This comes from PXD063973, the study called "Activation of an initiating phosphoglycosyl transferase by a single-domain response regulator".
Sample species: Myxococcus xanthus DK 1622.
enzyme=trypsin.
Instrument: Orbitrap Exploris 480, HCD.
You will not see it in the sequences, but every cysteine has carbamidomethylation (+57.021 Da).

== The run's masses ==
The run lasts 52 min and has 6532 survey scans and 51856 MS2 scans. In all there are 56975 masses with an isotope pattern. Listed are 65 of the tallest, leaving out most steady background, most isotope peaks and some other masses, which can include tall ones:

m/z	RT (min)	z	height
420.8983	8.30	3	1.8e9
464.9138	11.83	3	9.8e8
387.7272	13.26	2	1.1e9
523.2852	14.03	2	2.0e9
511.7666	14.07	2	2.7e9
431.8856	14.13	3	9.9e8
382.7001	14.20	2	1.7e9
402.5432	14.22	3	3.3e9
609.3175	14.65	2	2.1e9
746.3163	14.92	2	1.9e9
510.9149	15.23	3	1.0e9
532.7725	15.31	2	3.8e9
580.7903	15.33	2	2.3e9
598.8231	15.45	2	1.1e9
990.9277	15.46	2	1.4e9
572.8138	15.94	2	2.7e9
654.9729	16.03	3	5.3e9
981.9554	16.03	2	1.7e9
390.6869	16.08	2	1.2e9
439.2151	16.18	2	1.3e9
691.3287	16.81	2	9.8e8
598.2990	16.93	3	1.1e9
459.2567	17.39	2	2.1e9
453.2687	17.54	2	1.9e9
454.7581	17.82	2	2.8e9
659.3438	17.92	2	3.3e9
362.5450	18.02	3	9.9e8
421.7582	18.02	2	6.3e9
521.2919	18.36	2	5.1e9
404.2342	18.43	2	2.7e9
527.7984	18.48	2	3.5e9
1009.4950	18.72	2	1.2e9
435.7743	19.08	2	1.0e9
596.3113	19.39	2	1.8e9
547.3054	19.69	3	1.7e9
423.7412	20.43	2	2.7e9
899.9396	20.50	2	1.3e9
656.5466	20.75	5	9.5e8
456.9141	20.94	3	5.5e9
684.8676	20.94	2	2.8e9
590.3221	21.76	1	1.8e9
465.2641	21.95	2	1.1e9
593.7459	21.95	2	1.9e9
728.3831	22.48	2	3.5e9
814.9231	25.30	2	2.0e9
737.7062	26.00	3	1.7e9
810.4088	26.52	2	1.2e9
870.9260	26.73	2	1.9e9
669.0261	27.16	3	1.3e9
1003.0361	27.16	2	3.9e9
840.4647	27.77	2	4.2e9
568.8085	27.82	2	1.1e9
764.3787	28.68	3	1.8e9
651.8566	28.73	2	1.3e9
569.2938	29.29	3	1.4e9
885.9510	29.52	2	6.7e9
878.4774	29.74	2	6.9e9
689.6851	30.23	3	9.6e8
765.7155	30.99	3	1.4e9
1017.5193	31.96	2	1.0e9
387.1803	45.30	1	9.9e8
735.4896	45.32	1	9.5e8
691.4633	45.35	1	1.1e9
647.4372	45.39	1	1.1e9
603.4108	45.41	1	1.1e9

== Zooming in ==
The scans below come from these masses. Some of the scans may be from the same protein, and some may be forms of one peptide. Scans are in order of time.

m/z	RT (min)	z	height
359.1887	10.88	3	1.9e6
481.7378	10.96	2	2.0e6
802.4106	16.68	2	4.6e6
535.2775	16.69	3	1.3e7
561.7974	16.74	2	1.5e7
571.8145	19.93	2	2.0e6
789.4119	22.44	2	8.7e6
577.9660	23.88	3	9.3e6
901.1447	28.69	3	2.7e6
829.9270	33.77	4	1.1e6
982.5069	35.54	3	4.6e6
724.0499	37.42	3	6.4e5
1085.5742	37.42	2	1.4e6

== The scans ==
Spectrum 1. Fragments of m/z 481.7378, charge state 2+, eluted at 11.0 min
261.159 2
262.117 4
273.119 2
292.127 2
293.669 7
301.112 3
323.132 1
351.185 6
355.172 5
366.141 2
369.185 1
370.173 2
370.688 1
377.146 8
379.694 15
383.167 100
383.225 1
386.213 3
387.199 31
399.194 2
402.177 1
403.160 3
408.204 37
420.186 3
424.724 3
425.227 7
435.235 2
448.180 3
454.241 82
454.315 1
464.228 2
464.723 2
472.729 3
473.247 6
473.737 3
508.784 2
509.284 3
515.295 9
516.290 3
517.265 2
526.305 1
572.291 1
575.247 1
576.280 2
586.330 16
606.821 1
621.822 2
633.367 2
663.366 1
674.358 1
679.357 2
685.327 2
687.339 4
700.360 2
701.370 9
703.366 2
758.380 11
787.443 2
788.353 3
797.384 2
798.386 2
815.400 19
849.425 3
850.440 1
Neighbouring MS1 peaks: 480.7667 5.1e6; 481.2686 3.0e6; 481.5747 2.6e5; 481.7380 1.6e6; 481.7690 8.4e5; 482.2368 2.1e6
Peak identities:
| m/z | ion |
|---|---|
| 408.204 | y8^2+ |
| 387.199 | y3 |
| 815.400 | y8 |
| 586.330 | y5 |
| 379.694 | y7^2+ |
| 758.380 | y7 |
| 515.295 | y4 |
| 377.146 | b4 |
| 293.669 | y5^2+ |
| 351.185 | y6^2+ |
| 262.117 | b3 |
| 448.180 | b5 |
| 301.112 | int. GGDA |
| 788.353 | b8 |
| 472.729 | p-18^2+ |
| 420.186 | a5 |
| 273.119 | y2-17 |
| 370.173 | y3-17 |
| 798.386 | y8-17 |
| 797.384 | y8-18 |
| 576.280 | b6 |
| 399.194 | y8-18^2+ |
| 370.688 | y7-18^2+ |
| 369.185 | y3-18 |
Rank 1: FGGDAKPDR (0.99)

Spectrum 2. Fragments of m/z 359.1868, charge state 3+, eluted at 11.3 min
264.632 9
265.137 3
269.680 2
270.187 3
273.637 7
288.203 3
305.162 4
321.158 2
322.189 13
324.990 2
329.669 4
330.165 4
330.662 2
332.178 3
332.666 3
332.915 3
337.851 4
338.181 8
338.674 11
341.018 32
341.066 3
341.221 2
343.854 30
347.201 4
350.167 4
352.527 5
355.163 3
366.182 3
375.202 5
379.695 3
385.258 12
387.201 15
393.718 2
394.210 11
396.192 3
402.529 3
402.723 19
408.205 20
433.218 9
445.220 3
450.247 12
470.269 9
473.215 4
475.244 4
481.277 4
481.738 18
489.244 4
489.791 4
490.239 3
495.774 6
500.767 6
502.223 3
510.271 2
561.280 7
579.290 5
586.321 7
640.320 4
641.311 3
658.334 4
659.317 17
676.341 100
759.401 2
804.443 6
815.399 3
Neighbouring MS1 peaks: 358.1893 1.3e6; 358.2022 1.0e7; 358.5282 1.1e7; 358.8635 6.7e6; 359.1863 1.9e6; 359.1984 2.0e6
Compared with scan 1, the neutral mass is about 113.08 Da heavier. The peaks in common include that scan's y3, y5, y7^2+, y8 and y8^2+. Shifted by that mass: that scan's b3 to 375.202 (b4 here).
Peak identities:
| m/z | ion |
|---|---|
| 408.205 | y8^2+ |
| 481.738 | y9^2+ |
| 387.201 | y3 |
| 586.321 | y5 |
| 375.202 | b4 |
| 490.239 | b5 |
| 379.695 | y7^2+ |
| 815.399 | y8 |
| 393.718 | b8^2+ |
Rank 1: IFGGDAKPDR (0.90)

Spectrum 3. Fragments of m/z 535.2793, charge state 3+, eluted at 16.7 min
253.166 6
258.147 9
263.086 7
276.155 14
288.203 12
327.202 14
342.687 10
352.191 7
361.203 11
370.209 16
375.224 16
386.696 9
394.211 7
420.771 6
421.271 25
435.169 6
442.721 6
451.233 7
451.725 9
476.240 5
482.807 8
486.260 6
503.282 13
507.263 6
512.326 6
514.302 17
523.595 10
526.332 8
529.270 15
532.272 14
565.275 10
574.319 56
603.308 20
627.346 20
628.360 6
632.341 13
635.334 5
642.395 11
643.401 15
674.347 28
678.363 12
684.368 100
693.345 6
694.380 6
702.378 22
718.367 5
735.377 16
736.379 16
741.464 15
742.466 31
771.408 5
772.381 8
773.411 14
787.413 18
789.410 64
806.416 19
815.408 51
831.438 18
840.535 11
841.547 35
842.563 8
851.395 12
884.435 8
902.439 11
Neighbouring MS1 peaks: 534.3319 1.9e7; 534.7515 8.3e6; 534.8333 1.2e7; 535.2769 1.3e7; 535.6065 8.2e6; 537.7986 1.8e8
Peak identities:
| m/z | ion |
|---|---|
| 684.368 | b6 |
| 789.410 | y7 |
| 574.319 | y5 |
| 815.408 | b7 |
| 702.378 | y6 |
| 627.346 | b5 |
| 787.413 | a7 |
| 375.224 | y3 |
| 529.270 | p-18^3+ |
| 276.155 | y2 |
| 503.282 | y4 |
| 902.439 | b8 |
| 342.687 | b6^2+ |
| 451.725 | b8^2+ |
| 386.696 | y7-17^2+ |
| 258.147 | y2-18 |
| 884.435 | b8-18 |
| 772.381 | y7-17 |
| 486.260 | y4-17 |
| 442.721 | b8-18^2+ |
| 253.166 | b2-17 |
Rank 1: LRIEDGMSQAQVEK (0.90)
Probable co-eluting peptide: NIVVKPELR/2 at m/z 534.33, with y2 288.203, b3 327.202, y4 514.302, y5 642.395, y6 741.464, y7 840.535

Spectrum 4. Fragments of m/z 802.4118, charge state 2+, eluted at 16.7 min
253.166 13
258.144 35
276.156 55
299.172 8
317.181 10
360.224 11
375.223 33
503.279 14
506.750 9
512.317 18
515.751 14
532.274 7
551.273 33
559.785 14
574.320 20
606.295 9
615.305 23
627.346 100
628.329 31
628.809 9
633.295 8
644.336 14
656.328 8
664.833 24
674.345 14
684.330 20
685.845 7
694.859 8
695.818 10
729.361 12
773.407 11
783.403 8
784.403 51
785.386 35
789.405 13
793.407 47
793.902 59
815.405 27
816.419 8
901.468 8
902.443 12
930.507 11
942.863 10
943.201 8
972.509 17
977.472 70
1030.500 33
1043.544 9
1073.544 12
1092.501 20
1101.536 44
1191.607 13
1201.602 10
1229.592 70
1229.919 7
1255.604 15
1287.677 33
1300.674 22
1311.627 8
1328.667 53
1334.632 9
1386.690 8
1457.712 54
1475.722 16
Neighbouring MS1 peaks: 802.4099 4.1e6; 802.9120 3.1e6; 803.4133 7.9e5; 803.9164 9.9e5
Same neutral mass as scan 3, at another charge and at about the same time. Recurring here: scan 3's b5, b7, b8, y2, y3, y4, y5 and y7.
Peak identities:
| m/z | ion |
|---|---|
| 627.346 | b5 |
| 977.472 | y9 |
| 1229.592 | b11 |
| 793.902 | p-17^2+ |
| 276.156 | y2 |
| 1457.712 | b13 |
| 1328.667 | b12 |
| 793.407 | p-18^2+ |
| 1101.536 | b10 |
| 258.144 | y2-18 |
| 375.223 | y3 |
| 551.273 | b10^2+ |
| 1030.500 | b9 |
| 815.405 | b7 |
| 664.833 | b12^2+ |
| 615.305 | b11^2+ |
| 1300.674 | a12 |
| 574.320 | y5 |
| 1092.501 | y10 |
| 512.317 | b4 |
| 503.279 | y4 |
| 515.751 | b9^2+ |
| 253.166 | b2-17 |
| 789.405 | y7 |
| 902.443 | b8 |
| 1073.544 | a10 |
| 729.361 | b13^2+ |
| 1201.602 | a11 |
| 506.750 | b9-18^2+ |
| 606.295 | b11-18^2+ |
| 1334.632 | y12 |
| 656.328 | b12-17^2+ |
| 1311.627 | b12-17 |
| 299.172 | int. AQV |
Rank 1: LRIEDGMSQAQVEK (0.99)
Probable co-eluting peptide: KSTPFAAQVAAGDAAAK/2 at m/z 802.43, with b3 317.181, y4 360.224, y6 532.274, y8 674.345, b9 930.507, y11 972.509, y12 1043.544, y14 1287.677

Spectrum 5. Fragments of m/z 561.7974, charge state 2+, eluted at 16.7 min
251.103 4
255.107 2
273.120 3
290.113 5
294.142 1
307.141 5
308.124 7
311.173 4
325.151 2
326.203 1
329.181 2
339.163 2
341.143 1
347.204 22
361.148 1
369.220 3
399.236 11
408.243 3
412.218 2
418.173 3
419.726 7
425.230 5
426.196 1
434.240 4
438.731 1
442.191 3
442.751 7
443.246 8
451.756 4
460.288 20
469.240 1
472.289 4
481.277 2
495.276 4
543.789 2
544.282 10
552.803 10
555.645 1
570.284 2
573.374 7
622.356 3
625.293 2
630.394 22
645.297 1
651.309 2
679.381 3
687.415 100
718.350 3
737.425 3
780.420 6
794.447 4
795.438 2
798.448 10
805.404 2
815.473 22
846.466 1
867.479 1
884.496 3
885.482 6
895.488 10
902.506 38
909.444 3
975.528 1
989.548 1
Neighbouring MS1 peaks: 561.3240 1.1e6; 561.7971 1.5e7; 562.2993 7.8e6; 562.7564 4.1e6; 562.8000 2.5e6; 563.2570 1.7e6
Peak identities:
| m/z | ion |
|---|---|
| 687.415 | y7 |
| 902.506 | y9 |
| 630.394 | y6 |
| 347.204 | y3 |
| 815.473 | y8 |
| 460.288 | y4 |
| 399.236 | y8-18^2+ |
| 798.448 | y8-17 |
| 443.246 | y9-17^2+ |
| 573.374 | y5 |
| 308.124 | b3 |
| 442.751 | y9-18^2+ |
| 885.482 | y9-17 |
| 290.113 | b3-18 |
| 251.103 | int. YS |
| 451.756 | y9^2+ |
| 418.173 | b4-18 |
| 884.496 | y9-18 |
| 408.243 | y8^2+ |
| 273.120 | int. SQG |
| 255.107 | int. SQG-18 |
| 645.297 | b7-18 |
Rank 1: GYSQGGLITAR (0.99)

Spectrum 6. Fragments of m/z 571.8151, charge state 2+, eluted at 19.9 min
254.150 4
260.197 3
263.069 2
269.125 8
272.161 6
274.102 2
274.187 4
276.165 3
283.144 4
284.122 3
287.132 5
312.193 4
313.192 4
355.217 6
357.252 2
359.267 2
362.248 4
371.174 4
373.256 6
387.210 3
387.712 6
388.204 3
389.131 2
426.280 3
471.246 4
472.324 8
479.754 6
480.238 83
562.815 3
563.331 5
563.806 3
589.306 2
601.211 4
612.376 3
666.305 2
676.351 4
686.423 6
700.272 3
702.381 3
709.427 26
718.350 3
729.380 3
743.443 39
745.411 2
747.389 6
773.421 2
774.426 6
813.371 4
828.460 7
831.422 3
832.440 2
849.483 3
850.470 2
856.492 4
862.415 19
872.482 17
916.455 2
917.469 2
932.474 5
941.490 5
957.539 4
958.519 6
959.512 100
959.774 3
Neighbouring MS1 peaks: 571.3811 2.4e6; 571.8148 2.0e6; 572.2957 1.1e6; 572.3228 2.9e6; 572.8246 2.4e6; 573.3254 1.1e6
Peak identities:
| m/z | ion |
|---|---|
| 709.427 | y7 |
| 269.125 | b3-18 |
| 355.217 | y7^2+ |
| 287.132 | b3 |
| 957.539 | y9 |
| 856.492 | y8 |
| 260.197 | y2 |
| 562.815 | p-18^2+ |
| 612.376 | y6 |
| 357.252 | y3 |
Rank 1: GQTFPPGTPLK (0.90)

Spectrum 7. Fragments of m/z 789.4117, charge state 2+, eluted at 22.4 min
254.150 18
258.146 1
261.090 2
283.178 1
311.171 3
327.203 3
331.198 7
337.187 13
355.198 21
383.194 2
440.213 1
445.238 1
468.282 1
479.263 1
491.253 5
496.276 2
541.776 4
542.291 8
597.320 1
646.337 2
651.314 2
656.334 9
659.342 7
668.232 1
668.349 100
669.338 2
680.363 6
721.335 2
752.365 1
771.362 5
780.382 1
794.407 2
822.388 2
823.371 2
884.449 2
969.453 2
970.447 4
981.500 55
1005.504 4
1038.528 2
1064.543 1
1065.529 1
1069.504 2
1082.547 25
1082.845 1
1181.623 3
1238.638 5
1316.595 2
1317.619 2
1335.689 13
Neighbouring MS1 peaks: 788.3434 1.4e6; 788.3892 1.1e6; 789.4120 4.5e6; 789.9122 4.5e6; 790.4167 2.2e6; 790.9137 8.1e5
Peak identities:
| m/z | ion |
|---|---|
| 668.349 | y13^2+ |
| 981.500 | y9 |
| 1082.547 | y10 |
| 355.198 | int. PGVT |
| 254.150 | int. PGV |
| 1335.689 | y13 |
| 656.334 | y6 |
| 542.291 | y5 |
| 331.198 | y3 |
| 659.342 | y13-18^2+ |
| 1238.638 | y12 |
| 771.362 | y7 |
| 491.253 | y9^2+ |
| 541.776 | y10^2+ |
| 1181.623 | y11 |
| 884.449 | y8 |
| 496.276 | b5 |
| 651.314 | int. PLDNPN |
| 468.282 | a5 |
| 258.146 | int. GVT |
| 1064.543 | y10-18 |
| 445.238 | y4 |
| 440.213 | int. PLDN |
| 597.320 | b6 |
| 1065.529 | y10-17 |
Rank 1: EIPGVTPLDNPNPSK (0.99)

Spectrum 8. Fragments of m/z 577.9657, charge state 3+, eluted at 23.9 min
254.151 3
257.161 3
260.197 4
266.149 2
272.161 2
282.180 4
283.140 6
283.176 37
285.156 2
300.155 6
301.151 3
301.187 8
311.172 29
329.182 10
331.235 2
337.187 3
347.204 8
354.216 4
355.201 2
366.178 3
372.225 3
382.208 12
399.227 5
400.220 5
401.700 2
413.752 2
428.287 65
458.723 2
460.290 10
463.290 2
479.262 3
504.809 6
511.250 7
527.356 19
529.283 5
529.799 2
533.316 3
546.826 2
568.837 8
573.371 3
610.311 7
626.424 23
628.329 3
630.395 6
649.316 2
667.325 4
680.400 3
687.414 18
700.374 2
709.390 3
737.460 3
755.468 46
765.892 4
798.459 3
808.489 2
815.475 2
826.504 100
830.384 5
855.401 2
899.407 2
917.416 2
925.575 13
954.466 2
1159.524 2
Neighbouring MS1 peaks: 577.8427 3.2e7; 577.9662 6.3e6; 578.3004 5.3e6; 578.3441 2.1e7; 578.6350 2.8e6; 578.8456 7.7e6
Relative to scan 5, this peptide measures about 609.30 Da heavier. Shared peaks include that scan's y3, y4, y5, y6, y7 and y8. Shifted by that mass: scan 5's b3 to 917.416 (b8 here).
Peak identities:
| m/z | ion |
|---|---|
| 687.414 | y7 |
| 460.290 | y4 |
| 347.204 | y3 |
| 630.395 | y6 |
| 830.384 | b7 |
| 667.325 | b6 |
| 366.178 | b3 |
| 479.262 | b4 |
| 573.371 | y5 |
| 899.407 | b8-18 |
| 815.475 | y8 |
| 649.316 | b6-18 |
| 1159.524 | b11 |
| 917.416 | b8 |
Rank 1: EVHLMGYSQGGLITAR (0.90)
Probable co-eluting peptide: AGTVAEVVPALK/2 at m/z 577.84, with y2 260.197, b4 329.182, y3 331.235, b5 400.220, y4 428.287, y5 527.356, y6 626.424, b7 628.329, y7 755.468, y8 826.504, y9 925.575

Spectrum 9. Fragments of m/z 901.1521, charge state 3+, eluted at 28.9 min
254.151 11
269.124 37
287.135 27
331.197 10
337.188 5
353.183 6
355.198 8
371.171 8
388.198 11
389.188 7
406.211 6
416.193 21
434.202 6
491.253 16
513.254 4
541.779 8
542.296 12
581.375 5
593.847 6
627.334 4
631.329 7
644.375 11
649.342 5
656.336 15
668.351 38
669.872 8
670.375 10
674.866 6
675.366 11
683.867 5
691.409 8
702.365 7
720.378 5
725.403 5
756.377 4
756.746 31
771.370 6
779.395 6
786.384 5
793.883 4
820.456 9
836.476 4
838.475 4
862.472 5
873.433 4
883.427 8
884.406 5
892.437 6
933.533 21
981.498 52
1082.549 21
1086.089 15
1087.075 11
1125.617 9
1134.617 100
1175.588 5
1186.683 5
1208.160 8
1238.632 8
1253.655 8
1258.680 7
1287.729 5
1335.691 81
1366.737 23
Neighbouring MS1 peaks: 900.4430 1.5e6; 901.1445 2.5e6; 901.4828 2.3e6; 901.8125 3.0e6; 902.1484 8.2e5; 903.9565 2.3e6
Compared with scan 7, this peptide measures about 1123.63 Da heavier. Recurring here: that scan's y7, y9, y9^2+, y10, y10^2+, y12, y13 and y13^2+.
Peak identities:
| m/z | ion |
|---|---|
| 1134.617 | y22^2+ |
| 1335.691 | y13 |
| 981.498 | y9 |
| 668.351 | y13^2+ |
| 269.124 | b3-18 |
| 287.135 | b3 |
| 1366.737 | b13 |
| 416.193 | b4-18 |
| 1082.549 | y10 |
| 491.253 | y9^2+ |
| 656.336 | y6 |
| 1086.089 | y21^2+ |
| 542.296 | y5 |
| 675.366 | b13-17^2+ |
| 254.151 | int. PGV |
| 331.197 | y3 |
| 1125.617 | y22-18^2+ |
| 541.779 | y10^2+ |
| 355.198 | int. PGVT |
| 1238.632 | y12 |
| 1208.160 | y23^2+ |
| 1253.655 | b12 |
| 883.427 | b9 |
| 1258.680 | y24^2+ |
| 771.370 | y7 |
| 674.866 | b13-18^2+ |
| 434.202 | b4 |
| 406.211 | a4 |
| 353.183 | int. PPGT |
| 683.867 | b13^2+ |
| 786.384 | b8 |
| 627.334 | b12^2+ |
| 513.254 | b5-18 |
Rank 1: GQTFPPGTPLKEIPGVTPLDNPNPSK (0.90)

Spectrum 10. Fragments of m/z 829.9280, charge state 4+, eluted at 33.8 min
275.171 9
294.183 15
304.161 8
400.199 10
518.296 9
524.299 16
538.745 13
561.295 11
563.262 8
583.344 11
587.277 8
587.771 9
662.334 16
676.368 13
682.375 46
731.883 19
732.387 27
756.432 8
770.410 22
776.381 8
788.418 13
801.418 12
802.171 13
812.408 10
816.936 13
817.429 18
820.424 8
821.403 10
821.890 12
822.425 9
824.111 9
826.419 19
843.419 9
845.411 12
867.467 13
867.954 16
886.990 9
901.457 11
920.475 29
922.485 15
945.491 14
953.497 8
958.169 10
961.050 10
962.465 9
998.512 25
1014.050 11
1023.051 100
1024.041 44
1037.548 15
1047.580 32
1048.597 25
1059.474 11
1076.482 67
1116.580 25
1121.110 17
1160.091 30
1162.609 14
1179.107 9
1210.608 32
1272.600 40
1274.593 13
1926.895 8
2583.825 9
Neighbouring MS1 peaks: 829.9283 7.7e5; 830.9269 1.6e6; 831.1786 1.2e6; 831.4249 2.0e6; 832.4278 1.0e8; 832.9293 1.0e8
Peak identities:
| m/z | ion |
|---|---|
| 1023.051 | y21^2+ |
| 1076.482 | b9 |
| 682.375 | y21^3+ |
| 1272.600 | b11 |
| 1047.580 | y10 |
| 732.387 | y15^2+ M+1 |
| 731.883 | y15^2+ |
| 1121.110 | y23^2+ |
| 524.299 | y10^2+ |
| 662.334 | b5 |
| 294.183 | int. PVP |
| 1162.609 | y11 |
| 538.745 | b9^2+ |
| 816.936 | y17^2+ |
| 867.467 | y18^2+ |
| 788.418 | y16^2+ |
| 583.344 | int. PTLTGL |
| 1014.050 | y21-18^2+ |
| 1059.474 | b9-17 |
| 400.199 | b3 |
| 275.171 | y3 |
| 518.296 | y5 |
| 587.277 | b10^2+ |
| 776.381 | b6 |
| 563.262 | b4 |
Rank 1: YVHYVNNADPVPTLTGLGGSVDPTAFLKDAGK (0.90)

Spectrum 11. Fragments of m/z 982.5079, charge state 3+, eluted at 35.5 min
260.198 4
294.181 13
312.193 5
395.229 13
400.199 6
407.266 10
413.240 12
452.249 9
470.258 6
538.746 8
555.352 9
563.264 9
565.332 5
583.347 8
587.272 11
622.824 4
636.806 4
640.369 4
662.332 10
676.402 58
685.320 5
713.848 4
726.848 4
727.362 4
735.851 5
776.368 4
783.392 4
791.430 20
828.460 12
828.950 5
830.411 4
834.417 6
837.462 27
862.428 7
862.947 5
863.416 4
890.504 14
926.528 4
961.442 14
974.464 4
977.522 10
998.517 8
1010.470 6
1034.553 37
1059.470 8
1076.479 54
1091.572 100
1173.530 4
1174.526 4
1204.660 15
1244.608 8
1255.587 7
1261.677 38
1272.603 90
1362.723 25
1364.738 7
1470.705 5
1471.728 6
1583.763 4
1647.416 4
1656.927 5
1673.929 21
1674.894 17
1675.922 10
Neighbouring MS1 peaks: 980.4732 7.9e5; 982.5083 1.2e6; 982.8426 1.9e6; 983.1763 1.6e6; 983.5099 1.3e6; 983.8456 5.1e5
Relative to scan 10, this peptide measures about 371.18 Da lighter. Shared peaks include scan 10's b3, b4, b5, b6, b9, b9^2+, b10^2+ and b11. Moved by the same mass, divided by the ion's charge: that scan's y10 to 676.402 (y6 here), y11 to 791.430 (y7 here), y21^2+ to 837.462 (y17^2+ here).
Peak identities:
| m/z | ion |
|---|---|
| 1091.572 | y11 |
| 1272.603 | b11 |
| 676.402 | y6 |
| 1076.479 | b9 |
| 1261.677 | y13 |
| 1034.553 | y10 |
| 837.462 | y17^2+ |
| 1362.723 | y14 |
| 1673.929 | y17 |
| 791.430 | y7 |
| 1204.660 | y12 |
| 961.442 | b8 |
| 890.504 | y8 |
| 294.181 | int. PVP |
| 395.229 | int. PVPT |
| 413.240 | int. PTLT |
| 828.460 | y17-18^2+ |
| 587.272 | b10^2+ |
| 977.522 | y9 |
| 662.332 | b5 |
| 407.266 | y3 |
| 563.264 | b4 |
| 1059.470 | b9-17 |
| 538.746 | b9^2+ |
| 583.347 | int. PTLTGL |
| 1244.608 | a11 |
| 862.428 | b16-18^2+ |
| 1255.587 | b11-17 |
| 470.258 | int. PTLTG |
| 400.199 | b3 |
| 834.417 | b15-17^2+ |
| 312.193 | int. PTL |
| 1470.705 | b13 |
| 828.950 | y17-17^2+ |
| 685.320 | b12^2+ |
| 735.851 | b13^2+ |
| 1174.526 | b10 M+1 |
| 776.368 | b6 |
| 783.392 | b14-18^2+ |
| 1583.763 | b14 |
| 260.198 | y2 |
| 726.848 | b13-18^2+ |
| 622.824 | y13-17^2+ |
| 1173.530 | b10 |
| 636.806 | b11^2+ |
| 926.528 | y19-18^2+ |
Rank 1: YVHYVNNADPVPTLTGLGGSVDPTAFLK (0.99)

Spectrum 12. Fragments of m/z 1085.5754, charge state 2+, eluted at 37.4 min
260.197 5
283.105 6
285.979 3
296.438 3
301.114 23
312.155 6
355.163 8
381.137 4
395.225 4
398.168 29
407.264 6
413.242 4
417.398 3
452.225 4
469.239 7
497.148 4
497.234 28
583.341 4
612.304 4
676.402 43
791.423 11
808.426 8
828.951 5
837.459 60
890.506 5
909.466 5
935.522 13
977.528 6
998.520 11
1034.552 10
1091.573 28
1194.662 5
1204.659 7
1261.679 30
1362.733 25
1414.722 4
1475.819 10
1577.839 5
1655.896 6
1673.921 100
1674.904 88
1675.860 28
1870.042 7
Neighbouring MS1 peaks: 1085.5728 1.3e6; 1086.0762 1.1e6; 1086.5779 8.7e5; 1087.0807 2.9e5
Against scan 11, this peptide measures about 775.37 Da lighter. Shared peaks include scan 11's y9, y10, y11, y12, y13, y14, y17 and y17^2+. Shifted by that mass: that scan's b9 to 301.114 (b3 here), b10 to 398.168 (b4 here), b11 to 497.234 (b5 here).
Peak identities:
| m/z | ion |
|---|---|
| 1673.921 | y17 |
| 837.459 | y17^2+ |
| 676.402 | y6 |
| 1261.679 | y13 |
| 398.168 | b4 |
| 1091.573 | y11 |
| 497.234 | b5 |
| 1362.733 | y14 |
| 301.114 | b3 |
| 935.522 | y19^2+ |
| 791.423 | y7 |
| 1475.819 | y15 |
| 1034.552 | y10 |
| 808.426 | b8 |
| 1870.042 | y19 |
| 469.239 | a5 |
| 1204.659 | y12 |
| 407.264 | y3 |
| 312.155 | int. DPV |
| 1655.896 | y17-18 |
| 283.105 | b3-18 |
| 977.528 | y9 |
| 260.197 | y2 |
| 890.506 | y8 |
| 828.951 | y17-17^2+ |
| 909.466 | b9 |
| 381.137 | b4-17 |
| 413.242 | int. PTLT |
Rank 1: NADPVPTLTGLGGSVDPTAFLK (0.99)

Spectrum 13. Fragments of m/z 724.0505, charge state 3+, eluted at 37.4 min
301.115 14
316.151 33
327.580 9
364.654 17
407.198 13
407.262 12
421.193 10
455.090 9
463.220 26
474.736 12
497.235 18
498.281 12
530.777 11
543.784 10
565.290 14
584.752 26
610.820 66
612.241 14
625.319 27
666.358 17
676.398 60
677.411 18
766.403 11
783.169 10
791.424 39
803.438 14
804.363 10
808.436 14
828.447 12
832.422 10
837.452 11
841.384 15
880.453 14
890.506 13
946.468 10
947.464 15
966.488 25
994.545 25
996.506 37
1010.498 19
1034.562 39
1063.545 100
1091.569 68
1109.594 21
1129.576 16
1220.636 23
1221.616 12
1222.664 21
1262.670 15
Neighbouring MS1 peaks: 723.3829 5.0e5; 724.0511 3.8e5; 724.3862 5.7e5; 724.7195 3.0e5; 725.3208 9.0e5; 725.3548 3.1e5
The same neutral mass as scan 12, at another charge and at about the same time. The peaks in common include that scan's b8, y3, y6, y7, y8, y10, y11 and y17^2+.
Peak identities:
| m/z | ion |
|---|---|
| 1091.569 | y11 |
| 676.398 | y6 |
| 791.424 | y7 |
| 1034.562 | y10 |
| 966.488 | b10 |
| 497.235 | b5 |
| 301.115 | b3 |
| 808.436 | b8 |
| 890.506 | y8 |
| 407.262 | y3 |
| 828.447 | y17-18^2+ |
| 837.452 | y17^2+ |
Rank 1: NADPVPTLTGLGGSVDPTAFLK (0.90)

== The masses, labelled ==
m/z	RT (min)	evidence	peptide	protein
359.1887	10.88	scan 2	IFGGDAKPDR	DUF676 domain-containing protein (Q1CZ35)
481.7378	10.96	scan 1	FGGDAKPDR	DUF676 domain-containing protein (Q1CZ35)
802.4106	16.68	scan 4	LRIEDGMSQAQVEK	DUF676 domain-containing protein (Q1CZ35)
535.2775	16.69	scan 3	LRIEDGMSQAQVEK	DUF676 domain-containing protein (Q1CZ35)
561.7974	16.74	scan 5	GYSQGGLITAR	DUF676 domain-containing protein (Q1CZ35)
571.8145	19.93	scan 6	GQTFPPGTPLK	DUF676 domain-containing protein (Q1CZ35)
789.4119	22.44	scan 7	EIPGVTPLDNPNPSK	DUF676 domain-containing protein (Q1CZ35)
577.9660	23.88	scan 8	EVHLMGYSQGGLITAR	DUF676 domain-containing protein (Q1CZ35)
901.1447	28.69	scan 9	GQTFPPGTPLKEIPGVTPLDNPNPSK	DUF676 domain-containing protein (Q1CZ35)
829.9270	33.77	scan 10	YVHYVNNADPVPTLTGLGGSVDPTAFLKDAGK	DUF676 domain-containing protein (Q1CZ35)
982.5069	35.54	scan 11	YVHYVNNADPVPTLTGLGGSVDPTAFLK	DUF676 domain-containing protein (Q1CZ35)
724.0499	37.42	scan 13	NADPVPTLTGLGGSVDPTAFLK	DUF676 domain-containing protein (Q1CZ35)
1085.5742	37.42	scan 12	NADPVPTLTGLGGSVDPTAFLK	DUF676 domain-containing protein (Q1CZ35)

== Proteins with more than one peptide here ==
- Scans 1, 2, 3, 4, 5, 6, 7, 8, 9, 10, 11, 12 and 13: 11 peptides of DUF676 domain-containing protein (MXAN_6207, Q1CZ35). These scans cover residues 80-89, 100-125, 201-216, 225-238 and 261-292 of its 331 residues.